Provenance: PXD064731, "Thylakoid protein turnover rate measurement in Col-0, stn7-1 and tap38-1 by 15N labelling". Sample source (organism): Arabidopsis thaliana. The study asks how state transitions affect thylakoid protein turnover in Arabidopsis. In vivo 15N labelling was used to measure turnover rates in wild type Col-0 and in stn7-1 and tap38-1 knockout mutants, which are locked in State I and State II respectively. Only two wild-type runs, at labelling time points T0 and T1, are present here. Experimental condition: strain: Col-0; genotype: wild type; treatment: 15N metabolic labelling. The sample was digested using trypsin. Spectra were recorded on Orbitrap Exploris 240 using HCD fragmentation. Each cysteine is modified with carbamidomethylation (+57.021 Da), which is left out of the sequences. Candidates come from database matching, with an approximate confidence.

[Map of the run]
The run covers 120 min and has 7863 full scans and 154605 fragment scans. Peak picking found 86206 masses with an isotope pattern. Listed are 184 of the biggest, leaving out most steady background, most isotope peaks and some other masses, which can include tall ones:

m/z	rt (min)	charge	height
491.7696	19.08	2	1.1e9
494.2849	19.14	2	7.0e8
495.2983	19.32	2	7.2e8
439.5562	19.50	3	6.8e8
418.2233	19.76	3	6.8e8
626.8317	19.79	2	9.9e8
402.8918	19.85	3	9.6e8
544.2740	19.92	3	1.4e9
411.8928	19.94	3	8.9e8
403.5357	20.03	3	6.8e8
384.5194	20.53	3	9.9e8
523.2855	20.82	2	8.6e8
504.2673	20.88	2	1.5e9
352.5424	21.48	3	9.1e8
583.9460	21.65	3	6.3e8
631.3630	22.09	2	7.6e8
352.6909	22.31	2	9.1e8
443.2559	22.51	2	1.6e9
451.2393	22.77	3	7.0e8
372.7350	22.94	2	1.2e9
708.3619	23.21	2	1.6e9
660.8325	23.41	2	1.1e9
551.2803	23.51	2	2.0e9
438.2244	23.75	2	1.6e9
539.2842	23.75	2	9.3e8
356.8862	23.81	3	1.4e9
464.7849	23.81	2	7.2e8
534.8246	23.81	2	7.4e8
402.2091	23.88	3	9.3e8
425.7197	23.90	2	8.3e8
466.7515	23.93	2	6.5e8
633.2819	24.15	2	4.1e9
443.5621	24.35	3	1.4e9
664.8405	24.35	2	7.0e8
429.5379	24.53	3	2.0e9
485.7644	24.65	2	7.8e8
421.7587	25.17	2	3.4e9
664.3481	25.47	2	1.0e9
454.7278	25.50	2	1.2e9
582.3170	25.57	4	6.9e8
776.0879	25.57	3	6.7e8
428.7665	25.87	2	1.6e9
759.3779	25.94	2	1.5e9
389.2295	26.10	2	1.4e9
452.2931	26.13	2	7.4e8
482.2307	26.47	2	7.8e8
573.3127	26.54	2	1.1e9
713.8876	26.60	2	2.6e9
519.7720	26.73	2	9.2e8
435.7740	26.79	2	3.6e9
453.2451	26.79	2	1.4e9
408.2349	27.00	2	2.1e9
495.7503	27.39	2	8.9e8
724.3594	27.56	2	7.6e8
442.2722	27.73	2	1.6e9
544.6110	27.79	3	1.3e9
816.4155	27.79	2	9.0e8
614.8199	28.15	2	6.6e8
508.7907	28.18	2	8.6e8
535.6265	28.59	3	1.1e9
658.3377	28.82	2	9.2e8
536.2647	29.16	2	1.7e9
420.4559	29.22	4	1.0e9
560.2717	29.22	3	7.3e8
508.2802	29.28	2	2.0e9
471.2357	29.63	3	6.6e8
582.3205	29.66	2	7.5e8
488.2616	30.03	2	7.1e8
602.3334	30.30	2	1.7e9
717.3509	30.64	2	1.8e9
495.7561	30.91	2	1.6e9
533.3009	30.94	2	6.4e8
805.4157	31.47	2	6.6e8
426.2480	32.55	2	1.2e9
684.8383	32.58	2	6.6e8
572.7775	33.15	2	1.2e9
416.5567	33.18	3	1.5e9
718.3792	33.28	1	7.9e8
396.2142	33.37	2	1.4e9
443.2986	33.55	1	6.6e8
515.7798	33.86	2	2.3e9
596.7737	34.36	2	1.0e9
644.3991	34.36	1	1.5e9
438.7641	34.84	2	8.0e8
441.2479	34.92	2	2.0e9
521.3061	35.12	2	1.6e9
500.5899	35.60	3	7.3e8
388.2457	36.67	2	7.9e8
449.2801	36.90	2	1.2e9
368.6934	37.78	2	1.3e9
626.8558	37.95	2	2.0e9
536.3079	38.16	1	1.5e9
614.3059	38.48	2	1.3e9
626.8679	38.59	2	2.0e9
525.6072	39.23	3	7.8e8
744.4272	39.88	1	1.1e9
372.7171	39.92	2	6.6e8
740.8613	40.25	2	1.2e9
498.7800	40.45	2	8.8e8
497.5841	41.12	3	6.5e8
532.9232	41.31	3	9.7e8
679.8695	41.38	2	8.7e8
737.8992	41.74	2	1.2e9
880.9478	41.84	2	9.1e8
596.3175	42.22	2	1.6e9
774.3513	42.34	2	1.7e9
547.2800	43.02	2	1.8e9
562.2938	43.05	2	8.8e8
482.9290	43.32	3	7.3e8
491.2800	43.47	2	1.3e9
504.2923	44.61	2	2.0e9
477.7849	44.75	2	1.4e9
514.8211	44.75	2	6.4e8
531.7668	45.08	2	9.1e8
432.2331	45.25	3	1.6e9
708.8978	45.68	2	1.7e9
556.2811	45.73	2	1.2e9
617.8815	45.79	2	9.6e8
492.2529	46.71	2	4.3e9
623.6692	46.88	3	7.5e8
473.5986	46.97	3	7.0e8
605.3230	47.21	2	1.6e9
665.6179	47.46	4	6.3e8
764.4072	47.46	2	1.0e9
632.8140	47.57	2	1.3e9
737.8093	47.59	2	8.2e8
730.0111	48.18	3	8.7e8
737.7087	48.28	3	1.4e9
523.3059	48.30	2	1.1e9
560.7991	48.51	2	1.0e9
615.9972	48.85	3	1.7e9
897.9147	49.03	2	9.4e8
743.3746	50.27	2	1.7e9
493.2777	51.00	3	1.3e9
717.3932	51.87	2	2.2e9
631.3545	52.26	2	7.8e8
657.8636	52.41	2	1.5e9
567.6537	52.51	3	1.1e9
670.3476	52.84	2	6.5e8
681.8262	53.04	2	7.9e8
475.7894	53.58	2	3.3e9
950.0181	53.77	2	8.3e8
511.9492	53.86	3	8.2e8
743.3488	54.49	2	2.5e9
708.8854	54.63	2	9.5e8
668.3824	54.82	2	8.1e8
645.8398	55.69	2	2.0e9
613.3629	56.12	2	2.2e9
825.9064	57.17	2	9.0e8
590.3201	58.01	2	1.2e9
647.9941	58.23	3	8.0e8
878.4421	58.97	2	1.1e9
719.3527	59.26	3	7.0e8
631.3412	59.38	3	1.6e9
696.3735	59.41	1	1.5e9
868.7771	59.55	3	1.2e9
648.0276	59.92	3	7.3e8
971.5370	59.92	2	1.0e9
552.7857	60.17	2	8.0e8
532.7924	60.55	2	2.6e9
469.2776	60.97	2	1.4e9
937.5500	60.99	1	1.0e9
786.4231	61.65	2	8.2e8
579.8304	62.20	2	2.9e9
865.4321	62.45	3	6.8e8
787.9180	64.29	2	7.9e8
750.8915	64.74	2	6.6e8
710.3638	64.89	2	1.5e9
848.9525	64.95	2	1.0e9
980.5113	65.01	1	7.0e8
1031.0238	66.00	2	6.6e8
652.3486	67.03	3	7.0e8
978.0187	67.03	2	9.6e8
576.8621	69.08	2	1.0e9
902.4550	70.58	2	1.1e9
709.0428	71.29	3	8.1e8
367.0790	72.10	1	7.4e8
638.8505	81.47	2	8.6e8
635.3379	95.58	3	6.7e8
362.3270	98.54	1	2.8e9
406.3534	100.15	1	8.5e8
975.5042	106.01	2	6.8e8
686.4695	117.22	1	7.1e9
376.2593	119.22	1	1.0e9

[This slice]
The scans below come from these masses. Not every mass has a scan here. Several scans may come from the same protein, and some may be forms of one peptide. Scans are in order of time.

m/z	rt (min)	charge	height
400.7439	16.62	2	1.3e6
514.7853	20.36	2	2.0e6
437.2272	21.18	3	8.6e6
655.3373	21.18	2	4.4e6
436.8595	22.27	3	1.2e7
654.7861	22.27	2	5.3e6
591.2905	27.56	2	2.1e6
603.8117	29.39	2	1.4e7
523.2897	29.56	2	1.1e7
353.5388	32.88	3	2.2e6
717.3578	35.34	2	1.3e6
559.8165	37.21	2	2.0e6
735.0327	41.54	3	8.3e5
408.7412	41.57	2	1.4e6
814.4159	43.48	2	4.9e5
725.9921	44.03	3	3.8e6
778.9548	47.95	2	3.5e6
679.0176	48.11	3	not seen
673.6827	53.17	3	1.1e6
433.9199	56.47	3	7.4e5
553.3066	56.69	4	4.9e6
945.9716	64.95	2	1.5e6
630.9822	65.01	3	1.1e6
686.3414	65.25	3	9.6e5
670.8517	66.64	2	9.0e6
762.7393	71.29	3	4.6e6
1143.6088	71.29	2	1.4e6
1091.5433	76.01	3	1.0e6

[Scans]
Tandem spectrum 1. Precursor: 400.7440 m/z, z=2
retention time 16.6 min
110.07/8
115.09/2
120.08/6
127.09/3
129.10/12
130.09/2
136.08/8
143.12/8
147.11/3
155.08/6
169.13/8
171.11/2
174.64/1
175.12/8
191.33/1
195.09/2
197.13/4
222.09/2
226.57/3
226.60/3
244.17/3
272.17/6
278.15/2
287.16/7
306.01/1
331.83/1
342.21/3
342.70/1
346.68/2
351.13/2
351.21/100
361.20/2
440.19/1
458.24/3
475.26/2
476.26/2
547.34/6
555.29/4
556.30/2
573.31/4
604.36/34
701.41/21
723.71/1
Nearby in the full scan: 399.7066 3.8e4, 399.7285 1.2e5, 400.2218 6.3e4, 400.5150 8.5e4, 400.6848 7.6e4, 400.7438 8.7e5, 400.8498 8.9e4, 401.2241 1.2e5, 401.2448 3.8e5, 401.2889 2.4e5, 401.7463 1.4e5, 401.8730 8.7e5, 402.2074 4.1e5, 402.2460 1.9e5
Annotated peaks: y1 +K 147.11, y2 +P 244.17, y4 +FR 547.34, y5 +G 604.36, y6 +P 701.41, y6 2+ 351.21, b2 +VP 197.13, y1-H2O 129.10, y1-NH3 130.09, y6-NH3 2+ 342.70, a2 169.13, int PG-CO 127.09, int PG 155.08, int GFR 361.20, Imm-F 120.08
Peptide: VPGFRPK, probability 95%
Source protein: Trigger factor-like protein TIG, Chloroplastic (TIG, Q8S9L5)

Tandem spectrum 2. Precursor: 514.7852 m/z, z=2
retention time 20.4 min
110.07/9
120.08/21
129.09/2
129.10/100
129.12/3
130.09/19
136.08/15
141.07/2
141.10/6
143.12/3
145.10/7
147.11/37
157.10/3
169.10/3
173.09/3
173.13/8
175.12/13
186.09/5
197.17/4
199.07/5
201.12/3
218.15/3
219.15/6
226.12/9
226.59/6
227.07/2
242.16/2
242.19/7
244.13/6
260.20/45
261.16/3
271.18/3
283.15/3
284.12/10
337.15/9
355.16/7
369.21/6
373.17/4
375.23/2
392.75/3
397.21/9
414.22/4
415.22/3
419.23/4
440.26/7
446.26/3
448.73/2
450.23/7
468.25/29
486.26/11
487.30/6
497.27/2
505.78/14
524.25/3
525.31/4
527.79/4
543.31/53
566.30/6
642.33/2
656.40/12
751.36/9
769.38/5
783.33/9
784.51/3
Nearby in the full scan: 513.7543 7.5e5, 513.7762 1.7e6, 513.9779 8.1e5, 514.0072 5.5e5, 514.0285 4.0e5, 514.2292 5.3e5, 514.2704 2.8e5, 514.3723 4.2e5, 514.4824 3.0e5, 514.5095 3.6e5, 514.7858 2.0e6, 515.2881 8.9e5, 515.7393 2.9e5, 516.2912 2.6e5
Annotated peaks: y1 +K 147.11, y2 +L 260.20, y3 +D 375.23, y4 +A 446.26, y5 +P 543.31, y6 +L 656.40, y7 +K 784.51, y7 2+ 392.75, b3 +EDK 373.17, b4 +L 486.26, b7 +PAD 769.38, y1-H2O 129.10, y1-NH3 130.09, y2-H2O 242.19, y5-H2O 525.31, b2-H2O 227.07, b3-H2O 355.16, b4-H2O 468.25, b7-H2O 751.36, precursor-H2O 2+ 505.78, int PA-CO 141.10, int PA 169.10, int DK 244.13, int PAD 284.12, int LPAD 397.21
Peptide: EDKLPADLK, probability 99%
Source protein: Trigger factor-like protein TIG, Chloroplastic (TIG, Q8S9L5)

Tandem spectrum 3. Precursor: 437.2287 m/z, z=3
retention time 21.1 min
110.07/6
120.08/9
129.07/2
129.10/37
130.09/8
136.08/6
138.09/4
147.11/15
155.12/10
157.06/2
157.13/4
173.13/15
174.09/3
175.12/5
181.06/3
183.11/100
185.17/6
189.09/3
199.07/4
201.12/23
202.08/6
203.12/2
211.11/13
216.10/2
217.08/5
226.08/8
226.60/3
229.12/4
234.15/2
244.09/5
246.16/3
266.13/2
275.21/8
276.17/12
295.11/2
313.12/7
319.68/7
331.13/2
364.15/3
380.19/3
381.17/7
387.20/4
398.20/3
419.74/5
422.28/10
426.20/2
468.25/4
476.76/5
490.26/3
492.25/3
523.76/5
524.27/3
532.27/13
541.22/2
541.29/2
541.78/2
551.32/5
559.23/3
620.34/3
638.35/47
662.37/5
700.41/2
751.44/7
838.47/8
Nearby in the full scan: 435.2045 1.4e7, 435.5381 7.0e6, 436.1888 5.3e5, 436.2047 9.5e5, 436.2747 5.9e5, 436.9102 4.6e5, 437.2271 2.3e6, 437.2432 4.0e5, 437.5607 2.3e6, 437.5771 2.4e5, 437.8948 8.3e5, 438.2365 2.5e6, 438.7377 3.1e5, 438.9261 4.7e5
Annotated peaks: y1 +K 147.11, y2 +K 275.21, y3 +F 422.28, y4 +E 551.32, y5 +S 638.35, y5 2+ 319.68, y6 +I 751.44, y7 +S 838.47, y7 2+ 419.74, y8 2+ +N 476.76, b2 +EV 229.12, b5 +ENS 559.23, y1-H2O 129.10, y1-NH3 130.09, y5-H2O 620.34, y8-NH3 2+ 468.25, y9-H2O 2+ 532.27, b2-H2O 211.11, a2 201.12, int ENS-H2O 313.12, int ENS 331.13, int SEF 364.15, int SEFK 492.25, Imm-F 120.08
Peptide: EVENSISEFKK, probability 99%
Source protein: Trigger factor-like protein TIG, Chloroplastic (TIG, Q8S9L5)

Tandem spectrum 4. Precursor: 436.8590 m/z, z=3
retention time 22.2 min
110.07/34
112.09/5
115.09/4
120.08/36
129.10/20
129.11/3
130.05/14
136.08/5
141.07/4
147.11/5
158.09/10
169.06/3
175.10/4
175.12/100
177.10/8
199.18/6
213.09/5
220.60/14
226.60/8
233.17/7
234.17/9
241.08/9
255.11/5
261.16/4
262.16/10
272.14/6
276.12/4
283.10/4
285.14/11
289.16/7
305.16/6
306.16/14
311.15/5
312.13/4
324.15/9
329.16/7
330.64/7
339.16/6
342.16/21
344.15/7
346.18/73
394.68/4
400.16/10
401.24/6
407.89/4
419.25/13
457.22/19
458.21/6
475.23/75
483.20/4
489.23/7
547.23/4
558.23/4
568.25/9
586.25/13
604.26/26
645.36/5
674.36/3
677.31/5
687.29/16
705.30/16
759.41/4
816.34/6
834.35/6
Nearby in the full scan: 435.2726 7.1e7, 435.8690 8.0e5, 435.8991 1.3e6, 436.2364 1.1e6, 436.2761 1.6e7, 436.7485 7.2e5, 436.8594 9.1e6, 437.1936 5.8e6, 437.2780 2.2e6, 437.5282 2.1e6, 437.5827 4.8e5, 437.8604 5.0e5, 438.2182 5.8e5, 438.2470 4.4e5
Annotated peaks: y1 +R 175.12, y2 +N 289.16, y3 +G 346.18, y4 +E 475.23, b3 +GFH 342.16, b4 +F 489.23, b5 +D 604.26, b6 +T 705.30, b7 +E 834.35, y1-NH3 158.09, y2-NH3 272.14, y3-NH3 329.16, y4-H2O 457.22, y5-H2O 586.25, b3-H2O 324.15, b6-H2O 687.29, b6-H2O 2+ 344.15, b7-H2O 816.34, a2 177.10, a6 677.31, int FH 285.14, int HFD 400.16, int FHFD 547.23, Imm-H 110.07, Imm-R-NH3 112.09, Imm-F 120.08, Imm-R 129.11
Peptide: GFHFDTEEGNR, probability 99%
Source protein: Trigger factor-like protein TIG, Chloroplastic (TIG, Q8S9L5)

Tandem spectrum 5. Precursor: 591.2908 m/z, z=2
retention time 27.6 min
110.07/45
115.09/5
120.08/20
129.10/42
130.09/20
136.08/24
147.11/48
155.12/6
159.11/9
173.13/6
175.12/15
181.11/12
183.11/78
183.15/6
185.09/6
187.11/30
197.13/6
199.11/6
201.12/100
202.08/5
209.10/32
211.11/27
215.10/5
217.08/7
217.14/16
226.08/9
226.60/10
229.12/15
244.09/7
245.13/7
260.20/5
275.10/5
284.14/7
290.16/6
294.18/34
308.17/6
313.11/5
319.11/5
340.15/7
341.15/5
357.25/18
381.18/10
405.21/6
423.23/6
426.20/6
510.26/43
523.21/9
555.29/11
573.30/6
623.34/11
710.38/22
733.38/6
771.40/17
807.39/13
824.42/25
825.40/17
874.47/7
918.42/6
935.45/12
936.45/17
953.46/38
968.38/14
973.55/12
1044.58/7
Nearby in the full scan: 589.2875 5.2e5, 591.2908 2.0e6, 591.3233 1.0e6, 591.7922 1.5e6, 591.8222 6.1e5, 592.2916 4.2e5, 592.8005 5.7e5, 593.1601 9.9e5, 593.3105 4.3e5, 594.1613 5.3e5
Compared with scan 3, this peptide measures about 128.10 Da lighter. The peaks in common include that scan's b2 and y1. Moved by the same mass: scan 3's y3 to 294.18 (y2 here), y4 to 423.23 (y3 here), y5 to 510.26 (y4 here), y6 to 623.34 (y5 here), y7 to 710.38 (y6 here).
Annotated peaks: y1 +K 147.11, y2 +F 294.18, y3 +E 423.23, y4 +S 510.26, y5 +I 623.34, y6 +S 710.38, y7 +N 824.42, y8 +E 953.46, b2 +EV 229.12, y1-H2O 129.10, y1-NH3 130.09, y3-H2O 405.21, y7-NH3 807.39, y8-H2O 935.45, b2-H2O 211.11, b3-H2O 340.15, a2 201.12, int NS 202.08, int SE 217.08, int EN-H2O 226.08, int EN 244.09, Imm-F 120.08
Peptide: EVENSISEFK, probability 99%
Source protein: Trigger factor-like protein TIG, Chloroplastic (TIG, Q8S9L5)
Apparently also in the isolation window: HAVSAIMDPIK (2+), giving b2 209.10, y2 260.20, b3 308.17, y3 357.25, y8 874.47, y10 1044.58

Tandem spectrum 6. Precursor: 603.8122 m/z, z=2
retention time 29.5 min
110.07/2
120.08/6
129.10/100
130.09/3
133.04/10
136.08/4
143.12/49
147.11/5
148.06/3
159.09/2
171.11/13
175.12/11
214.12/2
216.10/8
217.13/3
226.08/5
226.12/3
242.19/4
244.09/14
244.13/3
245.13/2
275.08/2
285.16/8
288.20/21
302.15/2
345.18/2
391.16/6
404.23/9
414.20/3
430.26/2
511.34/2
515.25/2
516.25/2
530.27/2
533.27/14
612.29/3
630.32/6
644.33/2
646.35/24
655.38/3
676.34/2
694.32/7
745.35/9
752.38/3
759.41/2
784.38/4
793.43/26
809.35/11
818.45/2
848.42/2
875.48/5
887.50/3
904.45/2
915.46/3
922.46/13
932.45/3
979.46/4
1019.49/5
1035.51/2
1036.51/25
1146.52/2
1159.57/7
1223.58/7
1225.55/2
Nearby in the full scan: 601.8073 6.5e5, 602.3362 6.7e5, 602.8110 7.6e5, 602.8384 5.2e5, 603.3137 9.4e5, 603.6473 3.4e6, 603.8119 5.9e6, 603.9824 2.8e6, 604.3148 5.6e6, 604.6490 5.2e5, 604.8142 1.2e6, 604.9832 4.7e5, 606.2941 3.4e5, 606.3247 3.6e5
Annotated peaks: y1 +R 175.12, y3 +TQ 404.23, y4 +E 533.27, y5 +L 646.35, y6 +F 793.43, y7 +E 922.46, y8 +N 1036.51, b2 +AV 171.11, b3 +N 285.16, b4 +E 414.20, b8 904.45, y4-NH3 516.25, y8-NH3 1019.49, a2 143.12, int VN 214.12, int NE-CO 216.10, int NE-H2O 226.08, int NE 244.09, int NEF 391.16, Imm-F 120.08
Peptide: AVNEFLETQR, probability 99%
Source protein: Trigger factor-like protein TIG, Chloroplastic (TIG, Q8S9L5)

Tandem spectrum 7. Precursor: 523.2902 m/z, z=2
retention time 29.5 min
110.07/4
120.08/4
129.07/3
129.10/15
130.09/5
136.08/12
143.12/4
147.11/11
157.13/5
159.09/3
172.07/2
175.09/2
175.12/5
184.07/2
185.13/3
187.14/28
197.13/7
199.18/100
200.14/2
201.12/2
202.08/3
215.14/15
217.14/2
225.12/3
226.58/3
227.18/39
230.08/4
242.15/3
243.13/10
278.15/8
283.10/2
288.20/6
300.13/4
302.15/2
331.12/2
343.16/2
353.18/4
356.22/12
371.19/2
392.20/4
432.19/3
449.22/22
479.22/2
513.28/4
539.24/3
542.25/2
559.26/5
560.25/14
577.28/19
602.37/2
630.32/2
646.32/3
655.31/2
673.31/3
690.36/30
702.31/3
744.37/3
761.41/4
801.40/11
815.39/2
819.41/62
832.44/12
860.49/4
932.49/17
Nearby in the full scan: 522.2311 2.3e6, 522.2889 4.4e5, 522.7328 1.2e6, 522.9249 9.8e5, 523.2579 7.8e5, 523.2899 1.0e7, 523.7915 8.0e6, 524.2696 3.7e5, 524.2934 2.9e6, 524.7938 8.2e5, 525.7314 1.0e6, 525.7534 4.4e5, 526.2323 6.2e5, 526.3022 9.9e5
Annotated peaks: y1 +K 147.11, y2 +M 278.15, y3 +N 392.20, y4 +G 449.22, y5 +Q 577.28, y6 +I 690.36, y7 +E 819.41, y8 +L 932.49, b2 +LL 227.18, b3 +E 356.22, y1-H2O 129.10, y1-NH3 130.09, y4-NH3 432.19, y5-NH3 560.25, y7-H2O 801.40, a2 199.18, int GN 172.07, int LE-CO 215.14, int LE-H2O 225.12, int IQ 242.15, int LE 243.13, int QGN 300.13, int EIQ-H2O 353.18, int EIQ 371.19
Peptide: LLEIQGNMK, probability 99%
Source protein: Trigger factor-like protein TIG, Chloroplastic (TIG, Q8S9L5)

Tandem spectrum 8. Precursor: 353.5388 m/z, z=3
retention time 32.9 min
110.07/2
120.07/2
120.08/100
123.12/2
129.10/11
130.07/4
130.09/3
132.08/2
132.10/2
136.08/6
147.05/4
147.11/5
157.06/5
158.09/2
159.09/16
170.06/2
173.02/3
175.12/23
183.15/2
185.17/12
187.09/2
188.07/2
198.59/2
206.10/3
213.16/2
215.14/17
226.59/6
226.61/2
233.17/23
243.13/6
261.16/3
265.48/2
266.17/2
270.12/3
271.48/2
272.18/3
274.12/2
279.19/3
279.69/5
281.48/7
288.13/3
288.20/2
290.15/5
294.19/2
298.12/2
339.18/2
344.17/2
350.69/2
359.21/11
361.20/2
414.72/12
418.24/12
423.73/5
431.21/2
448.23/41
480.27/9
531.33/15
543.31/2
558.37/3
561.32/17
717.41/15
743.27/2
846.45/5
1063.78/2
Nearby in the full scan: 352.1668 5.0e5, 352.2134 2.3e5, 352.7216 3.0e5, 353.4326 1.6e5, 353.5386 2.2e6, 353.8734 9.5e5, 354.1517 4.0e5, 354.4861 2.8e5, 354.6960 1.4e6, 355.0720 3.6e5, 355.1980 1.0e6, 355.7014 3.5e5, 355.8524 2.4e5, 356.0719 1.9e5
Annotated peaks: y1 +R 175.12, y2 +D 290.15, y3 +K 418.24, y4 +L 531.33, y4 2+ 266.17, y5 +W 717.41, y5 2+ 359.21, y6 +E 846.45, y6 2+ 423.73, y7 2+ +L 480.27, b2 +VL 213.16, y1-NH3 158.09, y5-NH3 2+ 350.69, y6-H2O 2+ 414.72, a2 185.17, Imm-W 159.09
Peptide: VLEWLKDR, probability 99%
Source protein: Trigger factor-like protein TIG, Chloroplastic (TIG, Q8S9L5)

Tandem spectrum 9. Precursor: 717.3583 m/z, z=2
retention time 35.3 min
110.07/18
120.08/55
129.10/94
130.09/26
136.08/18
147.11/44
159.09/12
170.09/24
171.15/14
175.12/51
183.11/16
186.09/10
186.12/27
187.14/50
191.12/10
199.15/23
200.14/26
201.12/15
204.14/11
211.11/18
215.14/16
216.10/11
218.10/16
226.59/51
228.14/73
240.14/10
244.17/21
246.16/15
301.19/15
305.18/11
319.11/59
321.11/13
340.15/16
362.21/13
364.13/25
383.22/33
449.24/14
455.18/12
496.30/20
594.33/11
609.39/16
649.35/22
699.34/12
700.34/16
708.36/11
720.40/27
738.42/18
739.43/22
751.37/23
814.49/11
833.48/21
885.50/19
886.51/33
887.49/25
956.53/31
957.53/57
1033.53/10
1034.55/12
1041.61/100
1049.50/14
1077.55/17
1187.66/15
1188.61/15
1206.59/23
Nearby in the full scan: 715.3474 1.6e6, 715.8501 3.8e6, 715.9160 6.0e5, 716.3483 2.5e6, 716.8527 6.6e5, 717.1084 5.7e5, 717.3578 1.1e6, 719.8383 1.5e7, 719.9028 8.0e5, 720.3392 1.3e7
Annotated peaks: y1 +K 147.11, y3 +SQ 362.21, y4 +S 449.24, y6 +SL 649.35, y7 +A 720.40, y8 +L 833.48, y10 +DQ(+0.98) 1077.55, y11 +E 1206.59, b2 +LN 228.14, y1-H2O 129.10, y1-NH3 130.09, b2-NH3 211.11, b3-NH3 340.15, b4-NH3 455.18, a2 200.14, precursor-H2O 2+ 708.36
Peptide: LNEDQ(+0.98)LASLSSQK, probability 98%
Source protein: Trigger factor-like protein TIG, Chloroplastic (TIG, Q8S9L5)

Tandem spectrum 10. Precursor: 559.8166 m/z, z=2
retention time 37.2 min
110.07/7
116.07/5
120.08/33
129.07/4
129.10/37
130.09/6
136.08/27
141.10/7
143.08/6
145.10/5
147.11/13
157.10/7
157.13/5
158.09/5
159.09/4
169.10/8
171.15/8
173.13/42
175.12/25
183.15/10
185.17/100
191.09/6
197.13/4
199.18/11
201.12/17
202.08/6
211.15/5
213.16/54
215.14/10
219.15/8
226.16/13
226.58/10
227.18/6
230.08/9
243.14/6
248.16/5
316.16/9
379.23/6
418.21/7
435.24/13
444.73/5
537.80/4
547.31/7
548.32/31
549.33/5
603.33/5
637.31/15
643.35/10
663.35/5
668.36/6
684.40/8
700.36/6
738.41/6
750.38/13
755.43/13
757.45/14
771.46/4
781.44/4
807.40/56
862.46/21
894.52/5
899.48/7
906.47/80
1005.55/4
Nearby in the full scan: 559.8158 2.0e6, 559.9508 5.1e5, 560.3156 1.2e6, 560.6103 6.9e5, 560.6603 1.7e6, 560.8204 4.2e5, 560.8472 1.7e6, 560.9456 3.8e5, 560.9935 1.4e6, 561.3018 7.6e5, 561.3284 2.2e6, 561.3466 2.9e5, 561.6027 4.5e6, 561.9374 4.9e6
Annotated peaks: y1 +R 175.12, y3 +PY 435.24, y4 +L 548.32, y5 +D 663.35, y6 +S 750.38, y7 +G 807.40, y8 +V 906.47, b2 +LV 213.16, b7 684.40, b8 +P 781.44, y1-NH3 158.09, y3-NH3 418.21, y8-H2O 2+ 444.73, a2 185.17, int VG-CO 129.10, int VG 157.10, int LP-CO 183.15, int LP 211.15, Imm-Y 136.08
Peptide: LVVGSDLPYR, probability 99%
Source protein: SEC12-like protein 2 (STL2P, Q39221)

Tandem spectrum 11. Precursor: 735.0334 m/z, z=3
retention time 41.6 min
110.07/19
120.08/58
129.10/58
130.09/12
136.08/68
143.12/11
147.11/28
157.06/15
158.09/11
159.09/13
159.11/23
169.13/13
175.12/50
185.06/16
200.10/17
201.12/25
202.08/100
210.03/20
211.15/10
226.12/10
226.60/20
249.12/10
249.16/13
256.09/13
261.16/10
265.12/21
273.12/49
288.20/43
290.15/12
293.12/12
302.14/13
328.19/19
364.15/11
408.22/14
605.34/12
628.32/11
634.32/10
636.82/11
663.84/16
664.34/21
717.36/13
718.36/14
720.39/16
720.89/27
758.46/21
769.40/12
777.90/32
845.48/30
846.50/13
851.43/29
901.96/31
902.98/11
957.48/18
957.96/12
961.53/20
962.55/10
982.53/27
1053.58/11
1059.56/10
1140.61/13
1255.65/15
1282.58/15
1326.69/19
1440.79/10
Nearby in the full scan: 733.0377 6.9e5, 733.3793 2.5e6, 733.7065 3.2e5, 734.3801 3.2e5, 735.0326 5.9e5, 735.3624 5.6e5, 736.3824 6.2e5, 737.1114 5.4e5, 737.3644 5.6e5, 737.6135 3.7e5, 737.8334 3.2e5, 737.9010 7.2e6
Annotated peaks: y1 +R 175.12, y7 758.46, y8 +S 845.48, y9 +H 982.53, y10 +A 1053.58, y11 +S 1140.61, y12 +D 1255.65, y12 2+ 628.32, y13 +A 1326.69, y13 2+ 663.84, y14 2+ +I 720.39, y15 2+ +D 777.90, y16 2+ +F 851.43, y17 2+ +T 901.96, b2 +SN 202.08, b3 +A 273.12, y1-NH3 158.09, y18-NH3 2+ 957.48, b2-NH3 185.06, b3-NH3 256.09, int AQ 200.10, int TV 201.12, int TF 249.12, int TFD 364.15, Imm-H 110.07, Imm-F 120.08, y13 2+ isotope 664.34, y14 2+ isotope 720.89
Peptide: SNAQTFDIADSAHSGLVNTVR, probability 99%
Source protein: SUN domain-containing protein 2 (SUN2, Q9SG79)

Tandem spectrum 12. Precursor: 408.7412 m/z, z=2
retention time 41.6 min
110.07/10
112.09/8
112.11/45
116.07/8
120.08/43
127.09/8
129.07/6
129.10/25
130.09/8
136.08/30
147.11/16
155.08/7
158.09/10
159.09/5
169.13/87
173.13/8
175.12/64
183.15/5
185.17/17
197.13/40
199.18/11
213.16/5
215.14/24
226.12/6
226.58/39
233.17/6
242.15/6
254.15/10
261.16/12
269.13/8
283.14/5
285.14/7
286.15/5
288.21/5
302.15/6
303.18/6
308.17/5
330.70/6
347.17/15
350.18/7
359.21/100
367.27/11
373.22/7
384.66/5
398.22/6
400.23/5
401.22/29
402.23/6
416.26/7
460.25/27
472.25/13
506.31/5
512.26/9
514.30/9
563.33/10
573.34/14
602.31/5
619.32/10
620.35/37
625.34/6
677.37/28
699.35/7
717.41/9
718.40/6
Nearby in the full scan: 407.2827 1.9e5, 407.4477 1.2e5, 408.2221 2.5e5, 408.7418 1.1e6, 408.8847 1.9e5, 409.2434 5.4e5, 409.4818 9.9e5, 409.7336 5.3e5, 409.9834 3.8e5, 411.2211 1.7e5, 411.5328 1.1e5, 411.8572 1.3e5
Against scan 1, the neutral mass is about 15.99 Da heavier. The peaks in common include scan 1's b2 and y1. Moved by the same mass, divided by the ion's charge: scan 1's y4 to 563.33, y5 to 620.35, y6 to 717.41, y6 2+ to 359.21.
Annotated peaks: y1 +K 147.11, y3 +RP(+15.99) 416.26, y4 +F 563.33, y5 +G 620.35, y6 +P 717.41, y6 2+ 359.21, b2 +VP 197.13, b3 +G 254.15, b4 +F 401.22, y1-H2O 129.10, y1-NH3 130.09, y2-H2O 242.15, a2 169.13, a4 373.22, precursor-NH3 2+ 400.23, int PGF 302.15, Imm-R-NH3 112.09, Imm-F 120.08
Peptide: VPGFRP(+15.99)K, probability 60% or none of these, probability 40%
Source protein: Trigger factor-like protein TIG, Chloroplastic (TIG, Q8S9L5), if the peptide is right

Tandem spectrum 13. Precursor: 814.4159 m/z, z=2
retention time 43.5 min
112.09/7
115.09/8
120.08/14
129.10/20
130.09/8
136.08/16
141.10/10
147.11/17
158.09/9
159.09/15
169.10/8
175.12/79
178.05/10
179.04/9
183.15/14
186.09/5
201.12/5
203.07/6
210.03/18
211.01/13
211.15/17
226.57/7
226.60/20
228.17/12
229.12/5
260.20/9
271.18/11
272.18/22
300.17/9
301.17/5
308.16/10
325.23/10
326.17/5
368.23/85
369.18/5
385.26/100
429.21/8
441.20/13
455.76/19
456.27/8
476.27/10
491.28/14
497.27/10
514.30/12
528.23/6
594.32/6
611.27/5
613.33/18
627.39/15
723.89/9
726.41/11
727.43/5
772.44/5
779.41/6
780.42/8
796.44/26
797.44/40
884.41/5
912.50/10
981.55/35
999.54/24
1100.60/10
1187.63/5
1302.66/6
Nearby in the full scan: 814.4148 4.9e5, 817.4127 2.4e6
Annotated peaks: y1 +K 147.11, y2 +L 260.20, y4 +SE 476.27, y5 +H 613.33, y6 +L 726.41, y8 +SV 912.50, y9 +S 999.54, y10 +T 1100.60, y11 +S 1187.63, y11 2+ 594.32, y12 +D 1302.66, b3 +(-17.03)-QTI 326.17, b4 +D 441.20, b5 +S 528.23, y1-H2O 129.10, y1-NH3 130.09, y9-H2O 981.55, y9-H2O 2+ 491.28, b3-H2O 308.16, b6-H2O 611.27, b9-H2O 884.41
Peptide: (-17.03)-QTIDSTSSVLHSELK, probability 99%
Source protein: SUN domain-containing protein 2 (SUN2, Q9SG79)

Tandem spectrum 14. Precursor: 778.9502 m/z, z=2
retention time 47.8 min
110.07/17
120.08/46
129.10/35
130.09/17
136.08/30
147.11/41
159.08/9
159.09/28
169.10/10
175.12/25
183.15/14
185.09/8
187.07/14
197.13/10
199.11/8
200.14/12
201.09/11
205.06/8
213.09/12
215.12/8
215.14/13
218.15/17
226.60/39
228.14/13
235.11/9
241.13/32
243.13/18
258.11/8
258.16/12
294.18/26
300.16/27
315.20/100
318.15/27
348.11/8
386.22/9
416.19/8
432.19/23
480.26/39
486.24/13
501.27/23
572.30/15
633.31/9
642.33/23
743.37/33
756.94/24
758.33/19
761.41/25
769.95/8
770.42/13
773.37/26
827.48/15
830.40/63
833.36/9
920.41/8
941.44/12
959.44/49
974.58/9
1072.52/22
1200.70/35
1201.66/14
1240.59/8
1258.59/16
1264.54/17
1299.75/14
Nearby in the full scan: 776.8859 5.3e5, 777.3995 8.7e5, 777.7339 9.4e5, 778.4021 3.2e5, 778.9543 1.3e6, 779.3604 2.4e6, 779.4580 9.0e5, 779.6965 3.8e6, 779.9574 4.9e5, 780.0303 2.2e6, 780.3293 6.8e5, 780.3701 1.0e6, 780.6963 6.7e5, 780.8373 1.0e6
Annotated peaks: y1 +R 175.12, y9 974.58, y11 +PE 1200.70, y12 +V 1299.75, b2 +TR 258.16, y2-NH3 215.12, b2-NH3 241.13, precursor-H2O 2+ 769.95, precursor-NH3 2+ 770.42, Imm-F 120.08
Peptide: TRVPENIIVGFVGR, probability 90%
Source protein: Trigger factor-like protein TIG, Chloroplastic (TIG, Q8S9L5)
Apparently also in the isolation window: M(+15.99)GINPIMM(+15.99)SAGELESGNAGEPAK (3+), giving y1 147.11, b2 205.06, y2 218.15, y3 315.20, b3 318.15, b4 432.19, y5 501.27, y6 572.30, b6 642.33, y8 743.37, b7 773.37, y9 830.40, b8 920.41, y10 959.44, y13 1258.59, b12 1264.54

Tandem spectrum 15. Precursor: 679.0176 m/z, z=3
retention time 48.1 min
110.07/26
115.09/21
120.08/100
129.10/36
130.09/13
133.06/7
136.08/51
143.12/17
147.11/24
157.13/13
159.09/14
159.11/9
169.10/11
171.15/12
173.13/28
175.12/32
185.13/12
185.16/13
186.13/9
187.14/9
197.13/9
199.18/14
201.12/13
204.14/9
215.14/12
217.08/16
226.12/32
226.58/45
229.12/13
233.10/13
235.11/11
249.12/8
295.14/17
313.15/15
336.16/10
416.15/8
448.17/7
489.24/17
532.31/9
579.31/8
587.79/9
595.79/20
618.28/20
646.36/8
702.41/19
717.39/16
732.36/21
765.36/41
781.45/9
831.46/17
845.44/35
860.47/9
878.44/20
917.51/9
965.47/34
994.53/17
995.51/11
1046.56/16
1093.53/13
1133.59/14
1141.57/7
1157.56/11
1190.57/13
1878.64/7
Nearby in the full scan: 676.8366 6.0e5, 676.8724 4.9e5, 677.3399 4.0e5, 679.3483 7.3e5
Annotated peaks: y1 +R 175.12, y4 +EQG 489.24, y5 +E 618.28, y6 +F 765.36, y7 +L 878.44, y8 +S 965.47, y9 +Q 1093.53, y10 +P 1190.57, y10 2+ 595.79, b6 732.36, b7 +I 845.44, b10 2+ +PQS 579.31, int PQS-H2O 295.14, int PQS 313.15, Imm-F 120.08
Peptide: KM(+15.99)VEVEIPQSLFEEQGR, probability 99%
Source protein: Trigger factor-like protein TIG, Chloroplastic (TIG, Q8S9L5)

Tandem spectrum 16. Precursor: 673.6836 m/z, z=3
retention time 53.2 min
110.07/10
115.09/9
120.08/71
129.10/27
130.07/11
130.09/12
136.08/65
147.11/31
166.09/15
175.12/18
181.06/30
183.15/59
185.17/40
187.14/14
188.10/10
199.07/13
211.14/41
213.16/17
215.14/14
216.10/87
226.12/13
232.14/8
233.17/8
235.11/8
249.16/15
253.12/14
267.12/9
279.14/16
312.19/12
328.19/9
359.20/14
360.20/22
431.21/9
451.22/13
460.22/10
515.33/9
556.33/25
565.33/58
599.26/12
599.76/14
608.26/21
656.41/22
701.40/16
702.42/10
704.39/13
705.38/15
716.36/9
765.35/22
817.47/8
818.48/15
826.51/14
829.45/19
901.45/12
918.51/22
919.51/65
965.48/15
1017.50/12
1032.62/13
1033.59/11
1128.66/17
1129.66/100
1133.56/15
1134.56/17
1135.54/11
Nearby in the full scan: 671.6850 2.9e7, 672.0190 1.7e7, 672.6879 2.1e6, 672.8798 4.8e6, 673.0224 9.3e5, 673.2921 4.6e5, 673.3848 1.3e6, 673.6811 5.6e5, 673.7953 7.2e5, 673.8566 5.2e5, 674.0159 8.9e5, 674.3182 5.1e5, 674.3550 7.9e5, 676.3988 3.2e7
Relative to scan 15, this peptide measures about 16.00 Da lighter. The peaks in common include scan 15's y1, y6 and y8. Moved by the same mass: that scan's b6 to 716.36, b7 to 829.45.
Annotated peaks: y1 +R 175.12, y2 +G 232.14, y3 +Q 360.20, y6 +FEE 765.35, y8 +SL 965.48, b6 716.36, b7 +I 829.45, y7-NH3 2+ 431.21, Imm-F 120.08
Peptide: KMVEVEIPQSLFEEQGR, probability 90%
Source protein: Trigger factor-like protein TIG, Chloroplastic (TIG, Q8S9L5)

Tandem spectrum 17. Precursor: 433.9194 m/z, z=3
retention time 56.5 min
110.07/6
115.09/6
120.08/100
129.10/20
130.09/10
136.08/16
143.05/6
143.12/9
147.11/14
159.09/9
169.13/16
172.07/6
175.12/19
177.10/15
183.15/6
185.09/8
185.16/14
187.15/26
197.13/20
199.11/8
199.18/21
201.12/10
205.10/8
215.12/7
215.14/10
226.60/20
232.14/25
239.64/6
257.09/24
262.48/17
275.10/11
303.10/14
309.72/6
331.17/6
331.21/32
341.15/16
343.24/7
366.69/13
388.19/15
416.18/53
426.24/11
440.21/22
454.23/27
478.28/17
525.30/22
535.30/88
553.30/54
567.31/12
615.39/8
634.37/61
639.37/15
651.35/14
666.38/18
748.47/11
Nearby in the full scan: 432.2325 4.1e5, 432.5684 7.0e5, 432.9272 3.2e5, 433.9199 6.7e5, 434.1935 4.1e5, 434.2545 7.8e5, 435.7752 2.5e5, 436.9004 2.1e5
Annotated peaks: y1 +R 175.12, y2 +G 232.14, y3 +V 331.21, y4 +F 478.28, y4 2+ 239.64, y5 +G 535.30, y6 +V 634.37, b2 +VP 197.13, b4 +EN 440.21, b5 +I 553.30, b6 +I 666.38, y2-NH3 215.12, a2 169.13, a5 525.30, int GF-CO 177.10, int GF 205.10, int PEN 341.15, int PENI 454.23, int PENII 567.31, Imm-F 120.08
Peptide: VPENIIVGFVGR, probability 99%
Source protein: Trigger factor-like protein TIG, Chloroplastic (TIG, Q8S9L5)

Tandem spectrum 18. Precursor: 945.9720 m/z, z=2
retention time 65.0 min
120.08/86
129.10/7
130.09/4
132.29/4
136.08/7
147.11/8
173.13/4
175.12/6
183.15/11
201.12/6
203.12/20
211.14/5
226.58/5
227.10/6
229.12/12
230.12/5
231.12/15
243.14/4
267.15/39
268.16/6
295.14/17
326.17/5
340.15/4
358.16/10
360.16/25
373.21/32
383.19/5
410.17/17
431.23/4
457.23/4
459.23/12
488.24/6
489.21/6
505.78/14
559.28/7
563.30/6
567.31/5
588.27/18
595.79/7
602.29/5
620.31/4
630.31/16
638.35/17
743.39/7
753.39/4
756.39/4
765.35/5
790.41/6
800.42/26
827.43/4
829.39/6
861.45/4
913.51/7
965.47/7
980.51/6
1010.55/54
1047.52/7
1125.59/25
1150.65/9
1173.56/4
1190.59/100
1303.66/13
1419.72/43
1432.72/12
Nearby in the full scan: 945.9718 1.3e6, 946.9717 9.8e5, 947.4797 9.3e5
Compared with scan 16, the neutral mass is about 128.10 Da lighter. Shared peaks include that scan's y1, y6 and y8. Shifted by that mass: that scan's b6 to 588.27 (b5 here).
Annotated peaks: y1 +R 175.12, y6 765.35, y8 +SL 965.47, y10 +PQ 1190.59, y10 2+ 595.79, y11 +I 1303.66, y12 +E 1432.72, b2 +MV 231.12, b3 +E 360.16, b4 +V 459.23, b5 +E 588.27, y10-NH3 1173.56, a2 203.12, a4 431.23, int EVE-H2O 340.15, int EVE 358.16, int VEVE 457.23, Imm-F 120.08
Peptide: MVEVEIPQSLFEEQGR, probability 99%
Source protein: Trigger factor-like protein TIG, Chloroplastic (TIG, Q8S9L5)

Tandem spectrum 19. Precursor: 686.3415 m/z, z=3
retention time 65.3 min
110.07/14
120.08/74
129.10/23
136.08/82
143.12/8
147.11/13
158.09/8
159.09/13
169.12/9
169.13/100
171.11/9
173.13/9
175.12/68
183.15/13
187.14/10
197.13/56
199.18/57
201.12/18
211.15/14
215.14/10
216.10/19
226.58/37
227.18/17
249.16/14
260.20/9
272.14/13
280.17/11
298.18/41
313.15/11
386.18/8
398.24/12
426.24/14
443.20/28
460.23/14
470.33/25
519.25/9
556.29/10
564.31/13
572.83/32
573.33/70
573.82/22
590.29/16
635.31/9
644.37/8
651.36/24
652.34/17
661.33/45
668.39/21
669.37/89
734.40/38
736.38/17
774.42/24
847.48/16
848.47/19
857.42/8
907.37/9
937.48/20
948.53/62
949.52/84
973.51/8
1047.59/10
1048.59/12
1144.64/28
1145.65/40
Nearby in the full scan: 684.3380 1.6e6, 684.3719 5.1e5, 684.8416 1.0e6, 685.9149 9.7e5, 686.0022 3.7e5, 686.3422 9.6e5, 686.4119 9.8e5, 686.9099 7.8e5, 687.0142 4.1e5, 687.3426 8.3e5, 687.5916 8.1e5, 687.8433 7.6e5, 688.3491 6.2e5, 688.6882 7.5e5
Annotated peaks: y1 +R 175.12, y4 +NTE 519.25, y5 +A 590.29, y6 +A 661.33, y7 +I 774.42, y8 +Y 937.48, b9 907.37, y1-NH3 158.09, int SAG 216.10, Imm-F 120.08, Imm-Y 136.08
Peptide: FSVDSAGNEVLYIAANTER with an M+1 precursor, probability 90%
Source protein: SEC12-like protein 2 (STL2P, Q39221)

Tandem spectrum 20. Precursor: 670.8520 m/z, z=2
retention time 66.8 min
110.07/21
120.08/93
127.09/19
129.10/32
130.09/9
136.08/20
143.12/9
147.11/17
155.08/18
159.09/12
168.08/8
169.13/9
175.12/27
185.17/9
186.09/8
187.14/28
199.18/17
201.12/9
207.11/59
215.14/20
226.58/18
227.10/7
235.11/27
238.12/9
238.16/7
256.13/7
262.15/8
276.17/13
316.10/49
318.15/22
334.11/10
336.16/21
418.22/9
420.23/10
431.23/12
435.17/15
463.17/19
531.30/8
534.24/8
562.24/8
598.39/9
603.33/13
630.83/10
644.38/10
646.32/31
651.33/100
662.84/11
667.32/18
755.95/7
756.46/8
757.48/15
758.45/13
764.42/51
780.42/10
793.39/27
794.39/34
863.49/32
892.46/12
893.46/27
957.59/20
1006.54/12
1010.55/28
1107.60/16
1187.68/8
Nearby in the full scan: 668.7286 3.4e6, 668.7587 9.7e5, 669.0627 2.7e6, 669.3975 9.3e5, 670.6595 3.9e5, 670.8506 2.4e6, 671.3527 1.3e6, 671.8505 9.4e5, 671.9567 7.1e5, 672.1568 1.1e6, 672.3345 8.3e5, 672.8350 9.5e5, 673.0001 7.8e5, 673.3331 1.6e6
Annotated peaks: y1 +K 147.11, y3 +SW 420.23, y5 +PE 646.32, y6 +F 793.39, y7 +V 892.46, b2 +SF 235.11, b3 +T 336.16, y1-H2O 129.10, y1-NH3 130.09, b3-H2O 318.15, b4-H2O 431.23, a2 207.11, Imm-F 120.08, Imm-W 159.09
Peptide: SFTLVFPESWK, probability 99%
Source protein: Trigger factor-like protein TIG, Chloroplastic (TIG, Q8S9L5)

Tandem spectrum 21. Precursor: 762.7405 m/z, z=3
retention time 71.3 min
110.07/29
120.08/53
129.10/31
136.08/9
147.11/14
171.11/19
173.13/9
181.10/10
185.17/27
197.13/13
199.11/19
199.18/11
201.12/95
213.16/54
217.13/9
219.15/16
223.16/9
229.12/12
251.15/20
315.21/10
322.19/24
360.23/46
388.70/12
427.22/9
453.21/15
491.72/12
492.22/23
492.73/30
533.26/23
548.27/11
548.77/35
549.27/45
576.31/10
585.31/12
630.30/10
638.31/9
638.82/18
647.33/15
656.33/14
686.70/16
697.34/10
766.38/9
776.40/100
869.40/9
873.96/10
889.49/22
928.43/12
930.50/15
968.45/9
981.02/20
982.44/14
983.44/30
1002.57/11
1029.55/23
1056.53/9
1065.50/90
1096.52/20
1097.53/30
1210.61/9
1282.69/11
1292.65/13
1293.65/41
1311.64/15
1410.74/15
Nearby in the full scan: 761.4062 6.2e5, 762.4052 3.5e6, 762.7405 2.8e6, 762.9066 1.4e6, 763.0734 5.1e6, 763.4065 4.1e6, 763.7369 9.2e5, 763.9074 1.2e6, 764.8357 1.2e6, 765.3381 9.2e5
Annotated peaks: y1 +K 147.11, y7 776.40, y7 2+ 388.70, y8 +L 889.49, y9 +L 1002.57, y16 2+ 873.96, y17 2+ +L 930.50, y18 2+ +T 981.02, y19 2+ +P 1029.55, y19 3+ 686.70, b2 +DL 229.12, b4 +PT 427.22, y1-H2O 129.10, a2 201.12
Peptide: DLPTLDDSLADKLLPGCTTLK, probability 90%
Source protein: Trigger factor-like protein TIG, Chloroplastic (TIG, Q8S9L5)

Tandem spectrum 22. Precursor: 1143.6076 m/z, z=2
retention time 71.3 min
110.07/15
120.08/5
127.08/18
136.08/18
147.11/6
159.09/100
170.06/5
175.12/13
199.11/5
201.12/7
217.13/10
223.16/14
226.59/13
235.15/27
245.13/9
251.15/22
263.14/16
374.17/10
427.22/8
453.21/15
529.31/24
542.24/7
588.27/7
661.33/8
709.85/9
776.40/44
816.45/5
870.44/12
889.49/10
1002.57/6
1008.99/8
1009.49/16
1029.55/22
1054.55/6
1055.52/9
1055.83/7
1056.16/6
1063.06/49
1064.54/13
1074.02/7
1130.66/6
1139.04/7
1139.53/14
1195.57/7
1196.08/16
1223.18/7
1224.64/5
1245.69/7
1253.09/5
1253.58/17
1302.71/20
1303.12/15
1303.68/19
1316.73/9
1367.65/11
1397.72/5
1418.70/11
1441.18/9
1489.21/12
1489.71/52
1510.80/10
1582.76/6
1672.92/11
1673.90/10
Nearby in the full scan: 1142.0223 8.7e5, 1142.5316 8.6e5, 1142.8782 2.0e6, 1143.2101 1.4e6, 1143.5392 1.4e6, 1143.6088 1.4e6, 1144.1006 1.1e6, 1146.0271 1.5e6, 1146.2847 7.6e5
Same neutral mass as scan 21, at another charge and at about the same time. Shared peaks include that scan's b4, y1, y7, y8, y9 and y19 2+.
Annotated peaks: y1 +K 147.11, y7 776.40, y8 +L 889.49, y9 +L 1002.57, y10 +K 1130.66, y11 +D 1245.69, y12 +A 1316.73, y19 2+ 1029.55, b4 427.22, b13 1397.72, b14 +L 1510.80, y6-H2O 661.33, a2 201.12
Peptide: DLPTLDDSLADKLLPGCTTLK, probability 99%
Source protein: Trigger factor-like protein TIG, Chloroplastic (TIG, Q8S9L5)

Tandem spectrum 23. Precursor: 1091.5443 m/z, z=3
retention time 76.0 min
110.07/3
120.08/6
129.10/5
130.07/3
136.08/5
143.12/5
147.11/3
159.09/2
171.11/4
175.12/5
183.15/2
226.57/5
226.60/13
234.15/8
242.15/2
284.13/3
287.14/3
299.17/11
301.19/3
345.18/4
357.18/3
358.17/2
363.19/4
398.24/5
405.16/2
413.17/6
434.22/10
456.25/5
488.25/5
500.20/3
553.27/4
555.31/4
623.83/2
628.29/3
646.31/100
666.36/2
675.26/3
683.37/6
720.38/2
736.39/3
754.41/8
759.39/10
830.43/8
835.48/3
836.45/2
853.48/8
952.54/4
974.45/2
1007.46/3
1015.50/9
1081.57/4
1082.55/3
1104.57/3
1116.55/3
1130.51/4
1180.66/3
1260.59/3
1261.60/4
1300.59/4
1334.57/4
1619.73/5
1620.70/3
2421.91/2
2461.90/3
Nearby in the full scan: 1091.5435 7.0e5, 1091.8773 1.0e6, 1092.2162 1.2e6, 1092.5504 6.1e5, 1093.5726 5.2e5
Annotated peaks: y1 +K 147.11, y2 +S 234.15, y3 +E 363.19, y4 +A 434.22, y6 +PD 646.31, y7 +I 759.39, y8 +A 830.43, y10 +GQ 1015.50, y11 +T 1116.55, y13 +GS 1260.59, y16 +DED 1619.73, b2 +GL 171.11, b3 +Q 299.17, b4 +V 398.24, b7 +GDL 683.37, b8 +A 754.41, b9 +V 853.48, b10 +V 952.54, b12 +DI 1180.66, y1-H2O 129.10, y3-H2O 345.18, y6-H2O 628.29, b6-NH3 553.27, b8-H2O 736.39, b9-H2O 835.48, b9-NH3 836.45, a2 143.12, int LQ 242.15, int TGQ 287.14, int TGQA 358.17, int PDAE 413.17, int PDAES 500.20, y13 isotope 1261.60
Peptide: GLQVGDLAVVDISATTIDEDGSTGQAIPDAESK, probability 99%
Source protein: Trigger factor-like protein TIG, Chloroplastic (TIG, Q8S9L5)

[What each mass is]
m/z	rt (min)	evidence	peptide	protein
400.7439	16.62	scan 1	VPGFRPK	TIG
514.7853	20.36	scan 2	EDKLPADLK	TIG
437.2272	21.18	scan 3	EVENSISEFKK	TIG
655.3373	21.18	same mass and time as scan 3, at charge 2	EVENSISEFKK	TIG
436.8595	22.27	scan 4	GFHFDTEEGNR	TIG
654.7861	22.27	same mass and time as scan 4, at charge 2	GFHFDTEEGNR	TIG
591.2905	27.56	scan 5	EVENSISEFK	TIG
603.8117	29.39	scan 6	AVNEFLETQR	TIG
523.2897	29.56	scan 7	LLEIQGNMK	TIG
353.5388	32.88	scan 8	VLEWLKDR	TIG
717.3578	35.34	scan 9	LNEDQ(+0.98)LASLSSQK	TIG
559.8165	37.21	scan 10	LVVGSDLPYR	STL2P
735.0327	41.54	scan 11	SNAQTFDIADSAHSGLVNTVR	SUN2
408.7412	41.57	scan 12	VPGFRP(+15.99)K (uncertain)	TIG, if the peptide is right
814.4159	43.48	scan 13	(-17.03)-QTIDSTSSVLHSELK	SUN2
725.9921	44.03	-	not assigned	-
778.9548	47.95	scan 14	TRVPENIIVGFVGR	TIG
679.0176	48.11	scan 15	KM(+15.99)VEVEIPQSLFEEQGR	TIG
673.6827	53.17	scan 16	KMVEVEIPQSLFEEQGR	TIG
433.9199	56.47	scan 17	VPENIIVGFVGR	TIG
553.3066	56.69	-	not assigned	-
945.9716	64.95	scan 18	MVEVEIPQSLFEEQGR	TIG
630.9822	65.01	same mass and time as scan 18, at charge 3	MVEVEIPQSLFEEQGR	TIG
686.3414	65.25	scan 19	FSVDSAGNEVLYIAANTER with an M+1 precursor	STL2P
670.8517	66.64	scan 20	SFTLVFPESWK	TIG
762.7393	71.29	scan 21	DLPTLDDSLADKLLPGCTTLK	TIG
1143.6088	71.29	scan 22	DLPTLDDSLADKLLPGCTTLK	TIG
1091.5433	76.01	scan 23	GLQVGDLAVVDISATTIDEDGSTGQAIPDAESK	TIG

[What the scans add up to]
- Scans 1, 2, 3, 4, 5, 6, 7, 8, 9, 14, 15, 16, 17, 18, 20, 21, 22 and 23: 16 peptides of Trigger factor-like protein TIG, Chloroplastic (TIG, Q8S9L5). These scans cover residues 89-97, 136-156, 267-310, 329-339, 361-381, 413-429, 436-467, 499-509 and 532-539 of its 547 residues. Scan 12 may belong here too.
- Scans 10 and 19: 2 peptides of SEC12-like protein 2 (STL2P, Q39221). These scans cover residues 97-106 and 245-263 of its 393 residues.
- Scans 11 and 13: 2 peptides of SUN domain-containing protein 2 (SUN2, Q9SG79). These scans cover residues 192-206 and 402-422 of its 455 residues.